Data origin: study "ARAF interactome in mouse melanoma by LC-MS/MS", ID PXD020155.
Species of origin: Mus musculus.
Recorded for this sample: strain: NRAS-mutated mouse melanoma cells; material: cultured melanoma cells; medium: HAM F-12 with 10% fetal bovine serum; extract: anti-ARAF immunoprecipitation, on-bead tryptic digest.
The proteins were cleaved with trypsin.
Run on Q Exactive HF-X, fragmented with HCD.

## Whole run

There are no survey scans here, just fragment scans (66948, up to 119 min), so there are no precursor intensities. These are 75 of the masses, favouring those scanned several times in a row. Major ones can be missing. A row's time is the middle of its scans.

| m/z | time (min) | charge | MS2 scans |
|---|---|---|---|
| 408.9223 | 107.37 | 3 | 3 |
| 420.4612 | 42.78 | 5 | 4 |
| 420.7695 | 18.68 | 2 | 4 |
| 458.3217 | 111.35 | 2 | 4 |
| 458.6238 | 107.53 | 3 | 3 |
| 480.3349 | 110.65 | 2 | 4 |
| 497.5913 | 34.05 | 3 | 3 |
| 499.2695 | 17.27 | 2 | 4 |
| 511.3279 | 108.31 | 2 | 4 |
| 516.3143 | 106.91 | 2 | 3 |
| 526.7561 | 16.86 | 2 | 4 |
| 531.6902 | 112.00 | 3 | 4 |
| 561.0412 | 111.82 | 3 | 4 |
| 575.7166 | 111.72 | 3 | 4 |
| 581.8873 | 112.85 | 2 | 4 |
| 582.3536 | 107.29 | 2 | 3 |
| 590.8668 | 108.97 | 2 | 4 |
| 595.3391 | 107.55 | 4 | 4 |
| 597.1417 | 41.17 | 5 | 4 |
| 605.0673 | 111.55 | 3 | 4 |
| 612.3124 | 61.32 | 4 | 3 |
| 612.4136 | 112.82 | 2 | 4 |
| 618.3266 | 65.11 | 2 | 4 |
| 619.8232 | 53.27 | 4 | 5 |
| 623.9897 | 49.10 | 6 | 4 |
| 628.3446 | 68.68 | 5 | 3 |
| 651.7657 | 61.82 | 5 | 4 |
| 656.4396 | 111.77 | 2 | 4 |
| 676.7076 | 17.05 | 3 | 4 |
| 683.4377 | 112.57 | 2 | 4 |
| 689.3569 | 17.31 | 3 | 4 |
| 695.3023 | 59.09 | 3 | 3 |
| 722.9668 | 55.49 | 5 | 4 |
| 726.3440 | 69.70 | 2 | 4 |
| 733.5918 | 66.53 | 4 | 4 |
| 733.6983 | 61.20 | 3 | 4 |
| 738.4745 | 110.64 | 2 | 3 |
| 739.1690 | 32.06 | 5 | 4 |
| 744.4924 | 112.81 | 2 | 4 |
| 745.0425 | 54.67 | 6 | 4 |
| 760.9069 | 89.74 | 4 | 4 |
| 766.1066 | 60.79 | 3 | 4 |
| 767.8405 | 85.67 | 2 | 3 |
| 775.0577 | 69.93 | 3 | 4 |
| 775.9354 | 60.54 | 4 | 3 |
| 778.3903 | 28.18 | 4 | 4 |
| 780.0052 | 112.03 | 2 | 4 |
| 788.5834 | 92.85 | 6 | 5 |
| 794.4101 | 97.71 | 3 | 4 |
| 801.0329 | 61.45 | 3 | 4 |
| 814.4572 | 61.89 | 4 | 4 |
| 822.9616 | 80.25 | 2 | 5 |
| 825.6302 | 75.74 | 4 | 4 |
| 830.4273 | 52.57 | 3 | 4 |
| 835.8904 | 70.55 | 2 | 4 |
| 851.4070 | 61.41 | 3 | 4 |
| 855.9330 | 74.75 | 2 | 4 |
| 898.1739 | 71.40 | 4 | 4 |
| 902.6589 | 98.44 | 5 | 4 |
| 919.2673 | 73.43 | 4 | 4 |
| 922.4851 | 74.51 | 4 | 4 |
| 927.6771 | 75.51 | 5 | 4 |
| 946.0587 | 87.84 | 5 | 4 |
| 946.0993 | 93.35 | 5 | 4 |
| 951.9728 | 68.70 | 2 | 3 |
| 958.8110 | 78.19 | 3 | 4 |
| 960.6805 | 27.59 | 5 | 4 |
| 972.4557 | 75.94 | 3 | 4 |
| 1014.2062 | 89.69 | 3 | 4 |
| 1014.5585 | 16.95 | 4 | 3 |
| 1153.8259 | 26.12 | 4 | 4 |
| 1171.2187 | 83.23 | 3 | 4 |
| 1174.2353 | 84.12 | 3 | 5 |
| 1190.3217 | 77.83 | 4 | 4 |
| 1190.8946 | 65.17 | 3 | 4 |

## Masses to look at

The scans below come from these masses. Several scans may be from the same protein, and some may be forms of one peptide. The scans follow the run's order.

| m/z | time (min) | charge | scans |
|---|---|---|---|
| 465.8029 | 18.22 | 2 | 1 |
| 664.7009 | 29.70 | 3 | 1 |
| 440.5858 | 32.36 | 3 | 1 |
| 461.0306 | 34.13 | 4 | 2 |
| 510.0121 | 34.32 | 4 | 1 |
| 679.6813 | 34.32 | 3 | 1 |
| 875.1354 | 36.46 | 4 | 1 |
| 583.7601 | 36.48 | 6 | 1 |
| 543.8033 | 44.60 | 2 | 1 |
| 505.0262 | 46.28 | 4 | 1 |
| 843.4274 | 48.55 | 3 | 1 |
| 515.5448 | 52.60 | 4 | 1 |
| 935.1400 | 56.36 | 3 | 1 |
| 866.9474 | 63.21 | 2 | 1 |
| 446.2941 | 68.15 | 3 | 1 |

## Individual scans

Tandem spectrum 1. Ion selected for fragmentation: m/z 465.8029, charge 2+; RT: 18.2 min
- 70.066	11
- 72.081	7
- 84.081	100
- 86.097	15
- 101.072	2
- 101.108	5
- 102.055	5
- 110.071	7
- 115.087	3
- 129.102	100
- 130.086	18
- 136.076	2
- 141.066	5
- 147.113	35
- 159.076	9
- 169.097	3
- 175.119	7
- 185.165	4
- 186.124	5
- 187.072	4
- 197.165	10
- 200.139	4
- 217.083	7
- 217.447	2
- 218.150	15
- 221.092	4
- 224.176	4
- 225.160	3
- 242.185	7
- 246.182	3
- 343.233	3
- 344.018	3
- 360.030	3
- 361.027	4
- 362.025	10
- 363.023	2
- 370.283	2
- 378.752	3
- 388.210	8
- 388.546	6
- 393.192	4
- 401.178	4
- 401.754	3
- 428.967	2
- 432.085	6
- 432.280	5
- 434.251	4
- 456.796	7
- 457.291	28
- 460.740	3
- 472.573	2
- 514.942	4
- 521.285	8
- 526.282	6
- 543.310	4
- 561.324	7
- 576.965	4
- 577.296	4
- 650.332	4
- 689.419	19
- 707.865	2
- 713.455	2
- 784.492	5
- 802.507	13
What it could be:
* KLKETLAK | 99%
Source protein: Protein FAM98A (Fam98a, Q3TJZ6)
Interpreted peaks: {"84.081": "imm K-NH3", "86.097": "imm L/I", "101.108": "a1", "102.055": "imm E", "129.102": "y1-H2O", "130.086": "y1-NH3", "147.113": "y1", "200.139": "y2-H2O", "218.150": "y2", "224.176": "b2-H2O", "225.160": "b2-NH3", "242.185": "b2", "370.283": "b3", "401.754": "y7²⁺", "432.280": "y4", "456.796": "p-H2O²⁺", "457.291": "p-NH3²⁺", "543.310": "y5-H2O", "561.324": "y5", "689.419": "y6", "713.455": "b6", "784.492": "b7", "802.507": "y7"}

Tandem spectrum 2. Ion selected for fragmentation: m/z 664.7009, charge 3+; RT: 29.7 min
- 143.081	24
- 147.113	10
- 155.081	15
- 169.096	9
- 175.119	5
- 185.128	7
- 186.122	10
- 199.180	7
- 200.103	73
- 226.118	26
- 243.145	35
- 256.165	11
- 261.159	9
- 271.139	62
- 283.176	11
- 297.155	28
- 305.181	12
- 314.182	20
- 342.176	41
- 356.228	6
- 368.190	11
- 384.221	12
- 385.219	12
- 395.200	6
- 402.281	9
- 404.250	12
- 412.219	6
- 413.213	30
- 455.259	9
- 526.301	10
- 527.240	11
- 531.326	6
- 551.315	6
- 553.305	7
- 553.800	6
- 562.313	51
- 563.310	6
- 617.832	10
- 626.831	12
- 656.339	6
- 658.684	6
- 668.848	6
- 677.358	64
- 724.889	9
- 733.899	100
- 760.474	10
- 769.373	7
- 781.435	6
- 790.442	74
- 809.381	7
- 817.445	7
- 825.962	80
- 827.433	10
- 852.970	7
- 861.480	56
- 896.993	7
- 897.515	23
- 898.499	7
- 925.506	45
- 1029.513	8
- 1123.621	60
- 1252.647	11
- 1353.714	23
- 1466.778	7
What it could be:
* AAGAAAIITEPEHTKERVK | 99%
Source protein: Protein RCC2 (Rcc2, Q8BK67)
Interpreted peaks: {"143.081": "b2", "147.113": "y1", "185.128": "internal-AI", "200.103": "b3", "243.145": "a4", "256.165": "internal-AAI", "271.139": "b4", "314.182": "a5", "342.176": "b5", "385.219": "a6", "395.200": "b6-H2O", "402.281": "y3", "413.213": "b6", "526.301": "b7", "531.326": "y4", "553.305": "y9-H2O²⁺", "553.800": "y9-NH3²⁺", "562.313": "y9²⁺", "617.832": "y10-H2O²⁺", "626.831": "y10²⁺", "668.848": "y11-NH3²⁺", "677.358": "y11²⁺", "724.889": "y12-H2O²⁺", "733.899": "y12²⁺", "760.474": "y6", "781.435": "y13-H2O²⁺", "790.442": "y13²⁺", "817.445": "y14-NH3²⁺", "825.962": "y14²⁺", "852.970": "y15-NH3²⁺", "861.480": "y15²⁺", "896.993": "y16²⁺", "925.506": "y17²⁺", "1123.621": "y9", "1353.714": "y11"}

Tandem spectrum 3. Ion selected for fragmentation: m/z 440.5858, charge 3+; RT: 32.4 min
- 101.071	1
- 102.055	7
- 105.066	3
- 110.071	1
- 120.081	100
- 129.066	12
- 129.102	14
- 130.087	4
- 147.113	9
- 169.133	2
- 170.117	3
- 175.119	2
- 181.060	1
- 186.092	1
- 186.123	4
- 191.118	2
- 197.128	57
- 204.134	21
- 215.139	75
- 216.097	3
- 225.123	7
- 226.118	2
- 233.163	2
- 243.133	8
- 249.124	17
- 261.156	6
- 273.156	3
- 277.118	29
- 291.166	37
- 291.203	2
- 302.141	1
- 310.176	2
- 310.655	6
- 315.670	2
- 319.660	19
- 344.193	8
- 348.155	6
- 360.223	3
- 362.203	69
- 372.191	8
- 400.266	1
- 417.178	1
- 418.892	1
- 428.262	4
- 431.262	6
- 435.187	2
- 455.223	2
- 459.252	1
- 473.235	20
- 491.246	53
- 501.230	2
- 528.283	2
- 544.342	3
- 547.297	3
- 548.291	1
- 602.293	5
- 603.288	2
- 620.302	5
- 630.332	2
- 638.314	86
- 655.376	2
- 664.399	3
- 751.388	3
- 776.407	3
What it could be:
* AFRTATQLAVNK | 99%
Source protein: T-complex protein 1 subunit eta (Cct7, P80313)
Interpreted peaks: {"101.071": "imm Q", "120.081": "imm F", "129.102": "y1-H2O", "130.087": "y1-NH3", "147.113": "y1", "191.118": "a2", "261.156": "y2", "315.670": "b6-H2O²⁺", "360.223": "y3", "431.262": "y4", "544.342": "y5", "547.297": "b5", "630.332": "b6-H2O", "655.376": "y6-NH3", "776.407": "b7"}

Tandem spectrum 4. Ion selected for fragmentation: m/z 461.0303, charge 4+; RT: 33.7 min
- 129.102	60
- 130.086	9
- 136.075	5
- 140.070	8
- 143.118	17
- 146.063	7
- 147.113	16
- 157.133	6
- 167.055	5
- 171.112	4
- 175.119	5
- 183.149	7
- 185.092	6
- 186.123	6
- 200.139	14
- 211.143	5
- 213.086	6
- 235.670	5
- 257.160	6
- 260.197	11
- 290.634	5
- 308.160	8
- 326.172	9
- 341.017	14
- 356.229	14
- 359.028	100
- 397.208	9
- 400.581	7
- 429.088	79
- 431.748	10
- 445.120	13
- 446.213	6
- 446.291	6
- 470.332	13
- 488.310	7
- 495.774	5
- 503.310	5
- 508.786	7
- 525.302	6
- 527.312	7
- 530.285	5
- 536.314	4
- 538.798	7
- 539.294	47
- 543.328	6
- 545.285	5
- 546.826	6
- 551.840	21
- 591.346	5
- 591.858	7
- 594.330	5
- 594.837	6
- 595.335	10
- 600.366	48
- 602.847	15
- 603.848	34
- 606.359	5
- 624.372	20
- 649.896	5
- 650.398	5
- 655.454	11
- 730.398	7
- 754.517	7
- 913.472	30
What it could be:
* ETLAKVPPNHVGKPLLK | 99%
Source protein: Protein FAM98A (Fam98a, Q3TJZ6)
Interpreted peaks: {"129.102": "y1-H2O", "130.086": "y1-NH3", "147.113": "y1", "213.086": "b2-H2O", "235.670": "y4²⁺", "260.197": "y2", "326.172": "b3-H2O", "397.208": "b4-H2O", "400.581": "y11³⁺", "446.213": "internal-PPNH", "446.291": "y8²⁺", "470.332": "y4", "503.310": "y9²⁺", "525.302": "b5-H2O", "543.328": "y10-NH3²⁺", "545.285": "internal-PPNHV", "551.840": "y10²⁺", "591.858": "y11-NH3²⁺", "600.366": "y11²⁺", "624.372": "b6-H2O", "649.896": "y12²⁺", "650.398": "y12²⁺ 13C", "655.454": "y6", "754.517": "y7"}

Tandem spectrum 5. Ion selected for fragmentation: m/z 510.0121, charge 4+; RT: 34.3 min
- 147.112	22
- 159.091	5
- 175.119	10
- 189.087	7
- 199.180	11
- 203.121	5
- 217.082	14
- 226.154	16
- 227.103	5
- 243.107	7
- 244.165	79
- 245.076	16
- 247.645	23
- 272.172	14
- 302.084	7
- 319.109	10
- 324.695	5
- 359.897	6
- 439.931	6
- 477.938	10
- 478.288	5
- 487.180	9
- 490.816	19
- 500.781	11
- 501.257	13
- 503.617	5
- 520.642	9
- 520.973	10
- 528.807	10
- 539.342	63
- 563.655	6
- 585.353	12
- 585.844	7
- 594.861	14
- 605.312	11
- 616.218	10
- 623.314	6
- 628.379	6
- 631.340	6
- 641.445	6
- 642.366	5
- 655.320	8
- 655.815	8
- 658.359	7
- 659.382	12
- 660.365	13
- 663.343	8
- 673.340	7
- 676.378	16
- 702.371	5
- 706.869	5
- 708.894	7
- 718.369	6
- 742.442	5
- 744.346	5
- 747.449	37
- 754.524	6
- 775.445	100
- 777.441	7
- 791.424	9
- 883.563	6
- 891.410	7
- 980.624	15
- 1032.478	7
What it could be:
* NQDEESQEPPELLKRPK | 98%
Source protein: ATP-binding cassette sub-family F member 1 (Abcf1, Q6P542)
Interpreted peaks: {"147.112": "y1", "226.154": "y2-H2O", "243.107": "b2", "244.165": "y2", "359.897": "y9³⁺", "487.180": "b4", "490.816": "y8²⁺", "539.342": "y9²⁺", "594.861": "y10-H2O²⁺", "616.218": "b5", "641.445": "y5", "659.382": "y11-NH3²⁺", "754.524": "y6", "883.563": "y7", "980.624": "y8"}

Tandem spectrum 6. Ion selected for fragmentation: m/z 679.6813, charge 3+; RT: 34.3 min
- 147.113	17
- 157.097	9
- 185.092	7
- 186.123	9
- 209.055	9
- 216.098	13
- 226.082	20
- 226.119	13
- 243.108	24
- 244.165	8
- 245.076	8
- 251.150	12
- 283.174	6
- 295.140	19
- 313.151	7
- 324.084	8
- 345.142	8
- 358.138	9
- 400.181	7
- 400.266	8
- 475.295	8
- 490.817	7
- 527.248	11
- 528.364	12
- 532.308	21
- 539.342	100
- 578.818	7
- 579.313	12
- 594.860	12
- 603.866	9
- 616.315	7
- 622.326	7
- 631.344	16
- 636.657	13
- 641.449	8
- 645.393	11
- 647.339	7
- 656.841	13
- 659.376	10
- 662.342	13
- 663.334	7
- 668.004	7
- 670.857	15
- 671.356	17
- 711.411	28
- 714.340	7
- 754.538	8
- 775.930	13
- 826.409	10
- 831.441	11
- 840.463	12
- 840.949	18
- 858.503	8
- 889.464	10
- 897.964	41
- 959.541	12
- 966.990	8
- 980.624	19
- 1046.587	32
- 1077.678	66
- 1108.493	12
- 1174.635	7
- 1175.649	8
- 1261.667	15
Same neutral mass as scan 5, in a different charge state and at about the same time. Shared peaks include scan 5's b2, y1, y2, y5, y6, y8, y8²⁺ and y9²⁺.
What it could be:
* NQDEESQEPPELLKRPK | 99%
Source protein: ATP-binding cassette sub-family F member 1 (Abcf1, Q6P542)
Interpreted peaks: {"147.113": "y1", "216.098": "internal-SQ", "226.082": "b2-NH3", "243.108": "b2", "244.165": "y2", "245.076": "internal-DE", "345.142": "internal-ESQ", "358.138": "b3", "400.266": "y3", "490.817": "y8²⁺", "528.364": "y4", "539.342": "y9²⁺", "594.860": "y10-H2O²⁺", "603.866": "y10²⁺", "641.449": "y5", "659.376": "y11-NH3²⁺", "711.411": "y12²⁺", "754.538": "y6", "775.930": "y13²⁺", "831.441": "y14-H2O²⁺", "840.463": "y14²⁺", "889.464": "y15-NH3²⁺", "897.964": "y15²⁺", "980.624": "y8", "1077.678": "y9"}

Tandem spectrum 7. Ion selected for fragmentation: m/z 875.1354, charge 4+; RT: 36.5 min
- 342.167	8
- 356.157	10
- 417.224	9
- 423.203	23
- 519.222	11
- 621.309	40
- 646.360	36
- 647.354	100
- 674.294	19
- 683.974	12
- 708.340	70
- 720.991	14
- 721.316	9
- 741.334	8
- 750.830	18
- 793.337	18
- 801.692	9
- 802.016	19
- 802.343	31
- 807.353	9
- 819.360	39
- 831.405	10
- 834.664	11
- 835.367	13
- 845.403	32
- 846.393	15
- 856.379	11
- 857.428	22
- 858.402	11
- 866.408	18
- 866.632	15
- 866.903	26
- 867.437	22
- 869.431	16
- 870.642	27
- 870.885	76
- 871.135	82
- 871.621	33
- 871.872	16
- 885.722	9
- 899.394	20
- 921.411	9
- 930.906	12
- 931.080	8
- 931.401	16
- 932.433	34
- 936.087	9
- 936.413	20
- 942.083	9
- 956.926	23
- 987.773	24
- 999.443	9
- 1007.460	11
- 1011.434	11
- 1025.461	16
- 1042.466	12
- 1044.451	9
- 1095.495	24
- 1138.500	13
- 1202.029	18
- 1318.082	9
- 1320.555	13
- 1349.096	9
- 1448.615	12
What it could be:
* GSQTYHQGGQFEQHFQHGGYQYSHSGFGQGR | 99%
Source protein: Protein FAM98A (Fam98a, Q3TJZ6)
Interpreted peaks: {"356.157": "b4-H2O", "417.224": "y4", "423.203": "y8²⁺", "519.222": "b5-H2O", "621.309": "y6", "674.294": "b6", "683.974": "y18³⁺", "708.340": "y7", "750.830": "y14²⁺", "793.337": "b14²⁺", "801.692": "b21³⁺", "802.343": "b7", "819.360": "y15²⁺", "845.403": "y8", "870.642": "p-H2O⁴⁺", "870.885": "p-NH3⁴⁺", "871.135": "p-NH3⁴⁺ 13C", "899.394": "y24³⁺", "930.906": "b16²⁺", "931.401": "b16²⁺ 13C", "932.433": "y9", "942.083": "y25³⁺", "956.926": "y17²⁺", "987.773": "y26³⁺", "999.443": "b17²⁺", "1025.461": "y18²⁺", "1044.451": "b10", "1095.495": "y10", "1202.029": "b21²⁺", "1318.082": "b23-H2O²⁺", "1320.555": "b12", "1448.615": "b13"}

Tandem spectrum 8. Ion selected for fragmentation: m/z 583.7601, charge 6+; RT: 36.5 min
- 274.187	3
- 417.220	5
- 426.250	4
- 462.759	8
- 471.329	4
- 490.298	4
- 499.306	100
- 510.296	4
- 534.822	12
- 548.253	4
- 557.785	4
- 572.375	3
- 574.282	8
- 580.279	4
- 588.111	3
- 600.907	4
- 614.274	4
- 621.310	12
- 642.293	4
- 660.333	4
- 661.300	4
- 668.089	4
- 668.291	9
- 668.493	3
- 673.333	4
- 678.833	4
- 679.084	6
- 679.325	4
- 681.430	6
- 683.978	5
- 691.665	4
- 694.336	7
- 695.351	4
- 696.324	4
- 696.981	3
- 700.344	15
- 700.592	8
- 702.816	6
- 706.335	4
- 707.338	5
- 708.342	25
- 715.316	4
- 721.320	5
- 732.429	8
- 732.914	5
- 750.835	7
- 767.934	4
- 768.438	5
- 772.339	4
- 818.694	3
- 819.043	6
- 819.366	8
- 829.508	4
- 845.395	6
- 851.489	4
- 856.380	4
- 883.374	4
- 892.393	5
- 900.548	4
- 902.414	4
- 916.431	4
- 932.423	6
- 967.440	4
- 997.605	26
The same neutral mass as scan 7, in a different charge state and at about the same time. The peaks in common include scan 7's y4, y6, y7, y8, y9, y14²⁺, y15²⁺ and y18³⁺.
What it could be:
* GSQTYHQGGQFEQHFQHGGYQYSHSGFGQGR | 90%
Source protein: Protein FAM98A (Fam98a, Q3TJZ6)
Interpreted peaks: {"417.220": "y4", "548.253": "y10²⁺", "621.310": "y6", "683.978": "y18³⁺", "708.342": "y7", "750.835": "y14²⁺", "818.694": "y21³⁺", "819.366": "y15²⁺", "845.395": "y8", "932.423": "y9"}

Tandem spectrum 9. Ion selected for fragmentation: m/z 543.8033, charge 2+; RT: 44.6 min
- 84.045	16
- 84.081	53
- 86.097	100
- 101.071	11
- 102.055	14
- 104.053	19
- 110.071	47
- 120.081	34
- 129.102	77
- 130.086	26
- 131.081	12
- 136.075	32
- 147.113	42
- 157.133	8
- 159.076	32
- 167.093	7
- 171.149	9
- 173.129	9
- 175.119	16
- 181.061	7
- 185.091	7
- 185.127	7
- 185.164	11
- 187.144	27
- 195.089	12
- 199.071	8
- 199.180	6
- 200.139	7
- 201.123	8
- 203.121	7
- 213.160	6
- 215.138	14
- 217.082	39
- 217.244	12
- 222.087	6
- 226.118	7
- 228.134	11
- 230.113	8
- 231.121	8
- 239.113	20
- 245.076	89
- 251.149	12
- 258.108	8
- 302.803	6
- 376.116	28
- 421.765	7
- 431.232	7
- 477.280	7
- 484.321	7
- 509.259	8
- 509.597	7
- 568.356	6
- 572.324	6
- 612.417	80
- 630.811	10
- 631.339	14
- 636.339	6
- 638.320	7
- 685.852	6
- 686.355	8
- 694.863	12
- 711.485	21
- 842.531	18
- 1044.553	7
What it could be:
* DEMVPRLVK | 99%
Source protein: Protein RCC2 (Rcc2, Q8BK67)
Interpreted peaks: {"84.045": "imm E-H2O", "84.081": "imm K-NH3", "86.097": "imm L/I", "102.055": "imm E", "104.053": "imm M", "129.102": "y1-H2O", "130.086": "y1-NH3", "147.113": "y1", "185.164": "internal-LV-CO", "213.160": "internal-LV", "217.082": "a2", "245.076": "b2", "376.116": "b3", "421.765": "y7²⁺", "477.280": "y8-H2O²⁺", "612.417": "y5", "711.485": "y6", "842.531": "y7"}

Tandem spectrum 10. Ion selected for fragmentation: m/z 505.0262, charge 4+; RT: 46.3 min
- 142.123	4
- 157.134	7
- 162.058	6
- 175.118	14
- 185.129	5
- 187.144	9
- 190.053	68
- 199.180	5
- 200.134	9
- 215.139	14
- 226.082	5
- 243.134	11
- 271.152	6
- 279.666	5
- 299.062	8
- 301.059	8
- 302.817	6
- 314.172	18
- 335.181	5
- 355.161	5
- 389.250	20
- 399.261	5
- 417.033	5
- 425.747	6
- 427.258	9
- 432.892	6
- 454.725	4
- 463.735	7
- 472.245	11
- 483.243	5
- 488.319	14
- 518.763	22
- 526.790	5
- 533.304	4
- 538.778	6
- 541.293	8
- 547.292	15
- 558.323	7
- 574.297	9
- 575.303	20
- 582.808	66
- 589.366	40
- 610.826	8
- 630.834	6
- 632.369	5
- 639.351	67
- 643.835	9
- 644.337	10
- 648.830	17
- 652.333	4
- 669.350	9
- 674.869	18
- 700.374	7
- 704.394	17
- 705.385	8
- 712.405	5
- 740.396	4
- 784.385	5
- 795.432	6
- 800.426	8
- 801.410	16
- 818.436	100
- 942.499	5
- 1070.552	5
What it could be:
* IEAINQAIANEYEVRRK | 99%
Source protein: Protein FAM98A (Fam98a, Q3TJZ6)
Interpreted peaks: {"215.139": "a2", "243.134": "b2", "314.172": "b3", "399.261": "a4", "425.747": "y6²⁺", "427.258": "b4", "538.778": "y8-NH3²⁺", "541.293": "b5", "547.292": "y8²⁺", "574.297": "y9-NH3²⁺", "582.808": "y9²⁺", "630.834": "y10-NH3²⁺", "639.351": "y10²⁺", "652.333": "b6-NH3", "669.350": "b6", "674.869": "y11²⁺", "740.396": "b7"}

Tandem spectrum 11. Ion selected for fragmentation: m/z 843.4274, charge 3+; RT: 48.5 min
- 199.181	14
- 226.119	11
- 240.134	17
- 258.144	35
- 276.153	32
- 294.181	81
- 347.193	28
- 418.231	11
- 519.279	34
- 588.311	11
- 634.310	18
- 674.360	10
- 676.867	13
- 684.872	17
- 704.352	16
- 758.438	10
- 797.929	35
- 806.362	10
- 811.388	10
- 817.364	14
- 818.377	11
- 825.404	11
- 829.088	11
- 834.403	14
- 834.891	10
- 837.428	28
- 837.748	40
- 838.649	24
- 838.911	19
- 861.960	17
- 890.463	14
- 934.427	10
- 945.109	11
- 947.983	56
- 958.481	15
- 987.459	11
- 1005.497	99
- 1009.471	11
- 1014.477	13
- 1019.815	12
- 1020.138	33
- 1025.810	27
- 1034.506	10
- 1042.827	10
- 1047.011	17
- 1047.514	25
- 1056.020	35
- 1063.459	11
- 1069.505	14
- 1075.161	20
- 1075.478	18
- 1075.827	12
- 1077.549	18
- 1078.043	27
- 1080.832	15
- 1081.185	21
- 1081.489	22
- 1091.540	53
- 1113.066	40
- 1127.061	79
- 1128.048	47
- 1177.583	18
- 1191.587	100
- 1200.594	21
What it could be:
* LLEEERRLQGQLEQGDDTAAEK | 99%
Source protein: ATP-binding cassette sub-family F member 1 (Abcf1, Q6P542)
Interpreted peaks: {"199.181": "a2", "258.144": "y2-H2O", "276.153": "y2", "347.193": "y3", "418.231": "y4", "519.279": "y5", "634.310": "y6", "676.867": "b11²⁺", "797.929": "b13²⁺", "806.362": "y8", "837.428": "p-H2O³⁺", "837.748": "p-NH3³⁺", "861.960": "b14²⁺", "890.463": "b15²⁺", "934.427": "y9", "947.983": "b16²⁺", "1005.497": "b17²⁺", "1047.011": "b18-H2O²⁺", "1047.514": "b18-NH3²⁺", "1056.020": "b18²⁺", "1063.459": "y10", "1078.043": "y19-H2O²⁺", "1091.540": "b19²⁺", "1127.061": "b20²⁺", "1191.587": "b21²⁺"}

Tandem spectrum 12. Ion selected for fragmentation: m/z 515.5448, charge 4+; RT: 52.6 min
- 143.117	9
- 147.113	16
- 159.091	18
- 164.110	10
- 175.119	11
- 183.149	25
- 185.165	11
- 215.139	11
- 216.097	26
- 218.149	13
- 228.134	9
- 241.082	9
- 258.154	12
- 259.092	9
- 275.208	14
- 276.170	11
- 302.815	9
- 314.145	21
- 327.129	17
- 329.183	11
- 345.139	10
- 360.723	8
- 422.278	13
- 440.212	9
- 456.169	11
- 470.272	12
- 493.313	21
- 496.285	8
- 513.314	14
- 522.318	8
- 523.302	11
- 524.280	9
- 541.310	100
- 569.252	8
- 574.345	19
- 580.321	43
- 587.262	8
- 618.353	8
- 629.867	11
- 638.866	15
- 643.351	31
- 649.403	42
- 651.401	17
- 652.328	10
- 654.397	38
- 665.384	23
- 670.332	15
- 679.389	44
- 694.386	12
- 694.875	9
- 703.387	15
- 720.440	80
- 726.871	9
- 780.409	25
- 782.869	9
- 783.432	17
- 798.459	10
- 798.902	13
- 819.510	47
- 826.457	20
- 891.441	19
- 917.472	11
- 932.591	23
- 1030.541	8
What it could be:
* KVQGGALEESQLVAGVAFKK | 99%
Source protein: T-complex protein 1 subunit eta (Cct7, P80313)
Interpreted peaks: {"147.113": "y1", "216.097": "internal-SQ", "228.134": "internal-VQ", "241.082": "internal-EE-H2O", "259.092": "internal-EE", "275.208": "y2", "276.170": "internal-FK", "314.145": "internal-QGGA", "327.129": "internal-ESQ-H2O", "329.183": "internal-SQL", "345.139": "internal-ESQ", "360.723": "y7²⁺", "422.278": "y3", "470.272": "b5", "493.313": "y4", "513.314": "a6", "522.318": "y10-NH3²⁺", "523.302": "b6-H2O", "524.280": "b6-NH3", "541.310": "b6", "574.345": "y11²⁺", "629.867": "y12-H2O²⁺", "638.866": "y12²⁺", "649.403": "y6", "654.397": "b7", "694.386": "y13-H2O²⁺", "694.875": "y13-NH3²⁺", "703.387": "y13²⁺", "720.440": "y7", "783.432": "b8", "819.510": "y8", "932.591": "y9"}

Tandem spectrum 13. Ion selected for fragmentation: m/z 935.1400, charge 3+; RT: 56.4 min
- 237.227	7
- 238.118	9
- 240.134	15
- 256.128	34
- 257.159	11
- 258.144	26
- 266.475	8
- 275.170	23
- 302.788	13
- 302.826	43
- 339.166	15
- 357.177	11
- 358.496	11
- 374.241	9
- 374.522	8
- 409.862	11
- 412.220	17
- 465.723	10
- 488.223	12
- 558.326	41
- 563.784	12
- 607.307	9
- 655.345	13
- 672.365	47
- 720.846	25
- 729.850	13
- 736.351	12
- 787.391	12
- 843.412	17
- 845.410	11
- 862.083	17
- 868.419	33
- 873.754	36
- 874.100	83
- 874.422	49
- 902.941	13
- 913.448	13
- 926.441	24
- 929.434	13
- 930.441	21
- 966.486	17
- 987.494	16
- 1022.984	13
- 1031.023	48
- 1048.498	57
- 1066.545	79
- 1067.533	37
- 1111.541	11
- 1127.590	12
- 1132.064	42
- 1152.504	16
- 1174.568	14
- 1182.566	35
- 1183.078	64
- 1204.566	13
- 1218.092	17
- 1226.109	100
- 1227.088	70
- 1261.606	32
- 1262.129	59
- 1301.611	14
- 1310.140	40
What it could be:
* LAPASTMASQRPVSSTGINFDNPSVQK | 99%
Source protein: Nuclear receptor coactivator 5 (Ncoa5, Q91W39)
Interpreted peaks: {"238.118": "internal-PAS-H2O", "240.134": "internal-APA", "256.128": "internal-PAS", "257.159": "y2-H2O", "258.144": "y2-NH3", "275.170": "y2", "357.177": "internal-PAST", "374.241": "y3", "412.220": "internal-PSVQ", "558.326": "y5", "655.345": "y6-NH3", "672.365": "y6", "787.391": "y7", "845.410": "y16²⁺", "987.494": "y18²⁺", "1031.023": "y19²⁺", "1048.498": "y9", "1066.545": "b21²⁺", "1132.064": "y21²⁺", "1182.566": "y22²⁺", "1183.078": "y22²⁺ 13C", "1226.109": "y23²⁺", "1261.606": "y24²⁺", "1301.611": "y25-NH3²⁺", "1310.140": "y25²⁺"}

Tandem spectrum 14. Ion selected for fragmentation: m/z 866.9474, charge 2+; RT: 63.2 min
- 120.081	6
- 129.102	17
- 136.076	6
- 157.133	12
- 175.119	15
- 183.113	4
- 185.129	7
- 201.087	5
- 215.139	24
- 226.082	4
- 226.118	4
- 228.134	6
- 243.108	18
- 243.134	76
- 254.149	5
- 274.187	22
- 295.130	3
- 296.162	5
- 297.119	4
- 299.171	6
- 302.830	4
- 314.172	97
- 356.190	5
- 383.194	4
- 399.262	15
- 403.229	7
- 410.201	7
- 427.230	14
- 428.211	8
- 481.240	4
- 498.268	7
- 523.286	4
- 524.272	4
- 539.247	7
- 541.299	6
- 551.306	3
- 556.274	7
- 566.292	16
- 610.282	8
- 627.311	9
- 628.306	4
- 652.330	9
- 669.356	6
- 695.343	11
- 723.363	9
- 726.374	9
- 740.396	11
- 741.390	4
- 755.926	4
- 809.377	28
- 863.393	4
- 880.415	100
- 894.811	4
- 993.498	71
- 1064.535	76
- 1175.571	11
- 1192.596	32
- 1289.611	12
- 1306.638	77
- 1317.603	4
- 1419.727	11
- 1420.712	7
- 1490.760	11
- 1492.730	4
Relative to scan 10, the neutral mass is about 284.20 Da lighter. The peaks in common include that scan's b2, b3, b5, b6 and b7.
What it could be:
* IEAINQAIANEYEVR | 99%
Source protein: Protein FAM98A (Fam98a, Q3TJZ6)
Interpreted peaks: {"136.076": "imm Y", "157.133": "internal-AI-CO", "175.119": "y1", "185.129": "internal-AI", "201.087": "internal-EA", "215.139": "a2", "228.134": "internal-IN", "243.108": "internal-NQ", "243.134": "b2", "274.187": "y2", "296.162": "b3-H2O", "299.171": "internal-AIN", "314.172": "b3", "356.190": "internal-INQ", "403.229": "y3", "427.230": "internal-AINQ", "428.211": "internal-EAIN", "523.286": "b5-H2O", "524.272": "b5-NH3", "541.299": "b5", "566.292": "y4", "652.330": "b6-NH3", "669.356": "b6", "723.363": "b7-NH3", "740.396": "b7", "809.377": "y6", "863.393": "y7-NH3", "880.415": "y7", "993.498": "y8", "1064.535": "y9", "1175.571": "y10-NH3", "1192.596": "y10", "1289.611": "y11-NH3", "1306.638": "y11", "1419.727": "y12", "1490.760": "y13"}

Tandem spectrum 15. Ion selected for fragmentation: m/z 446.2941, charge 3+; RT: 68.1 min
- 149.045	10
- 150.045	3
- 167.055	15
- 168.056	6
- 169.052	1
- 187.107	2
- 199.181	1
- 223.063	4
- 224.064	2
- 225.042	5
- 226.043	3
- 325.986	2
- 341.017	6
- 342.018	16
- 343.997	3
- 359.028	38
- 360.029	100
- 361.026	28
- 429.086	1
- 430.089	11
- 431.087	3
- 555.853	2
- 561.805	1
What it could be:
* LLILLRGLPGSGK | 60%
Source protein: NEDD4-binding protein 2-like 2 (N4bp2l2, Q8JZS6), if the peptide is right
Interpreted peaks: {"187.107": "y2-NH3", "199.181": "a2", "555.853": "y11²⁺"}

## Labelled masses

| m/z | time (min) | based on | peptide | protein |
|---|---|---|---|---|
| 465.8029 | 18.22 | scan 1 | KLKETLAK | Fam98a |
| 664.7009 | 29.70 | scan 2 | AAGAAAIITEPEHTKERVK | Rcc2 |
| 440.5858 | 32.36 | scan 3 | AFRTATQLAVNK | Cct7 |
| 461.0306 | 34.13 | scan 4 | ETLAKVPPNHVGKPLLK | Fam98a |
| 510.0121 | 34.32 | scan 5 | NQDEESQEPPELLKRPK | Abcf1 |
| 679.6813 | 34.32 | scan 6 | NQDEESQEPPELLKRPK | Abcf1 |
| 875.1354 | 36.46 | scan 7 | GSQTYHQGGQFEQHFQHGGYQYSHSGFGQGR | Fam98a |
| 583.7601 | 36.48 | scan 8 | GSQTYHQGGQFEQHFQHGGYQYSHSGFGQGR | Fam98a |
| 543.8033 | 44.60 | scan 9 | DEMVPRLVK | Rcc2 |
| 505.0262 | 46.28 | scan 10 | IEAINQAIANEYEVRRK | Fam98a |
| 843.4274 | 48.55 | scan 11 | LLEEERRLQGQLEQGDDTAAEK | Abcf1 |
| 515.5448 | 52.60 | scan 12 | KVQGGALEESQLVAGVAFKK | Cct7 |
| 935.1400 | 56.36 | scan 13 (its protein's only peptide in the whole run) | LAPASTMASQRPVSSTGINFDNPSVQK | Ncoa5 (rests on one peptide) |
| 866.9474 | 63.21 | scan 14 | IEAINQAIANEYEVR | Fam98a |
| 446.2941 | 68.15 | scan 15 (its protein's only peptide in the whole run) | LLILLRGLPGSGK (uncertain) | N4bp2l2, if the peptide is right (rests on one peptide) |

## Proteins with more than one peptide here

- Scans 1, 4, 7, 8, 10 and 14: 5 peptides of Protein FAM98A (Fam98a, Q3TJZ6). These scans cover residues 174-193, 204-220 and 481-511 of its 515 residues.
- Scans 2 and 9: 2 peptides of Protein RCC2 (Rcc2, Q8BK67). These scans cover residues 76-94 and 367-375 of its 520 residues.
- Scans 3 and 12: 2 peptides of T-complex protein 1 subunit eta (Cct7, P80313). These scans cover residues 124-135 and 199-218 of its 544 residues.
- Scans 5, 6 and 11: 2 peptides of ATP-binding cassette sub-family F member 1 (Abcf1, Q6P542). These scans cover residues 382-403 and 582-598 of its 837 residues.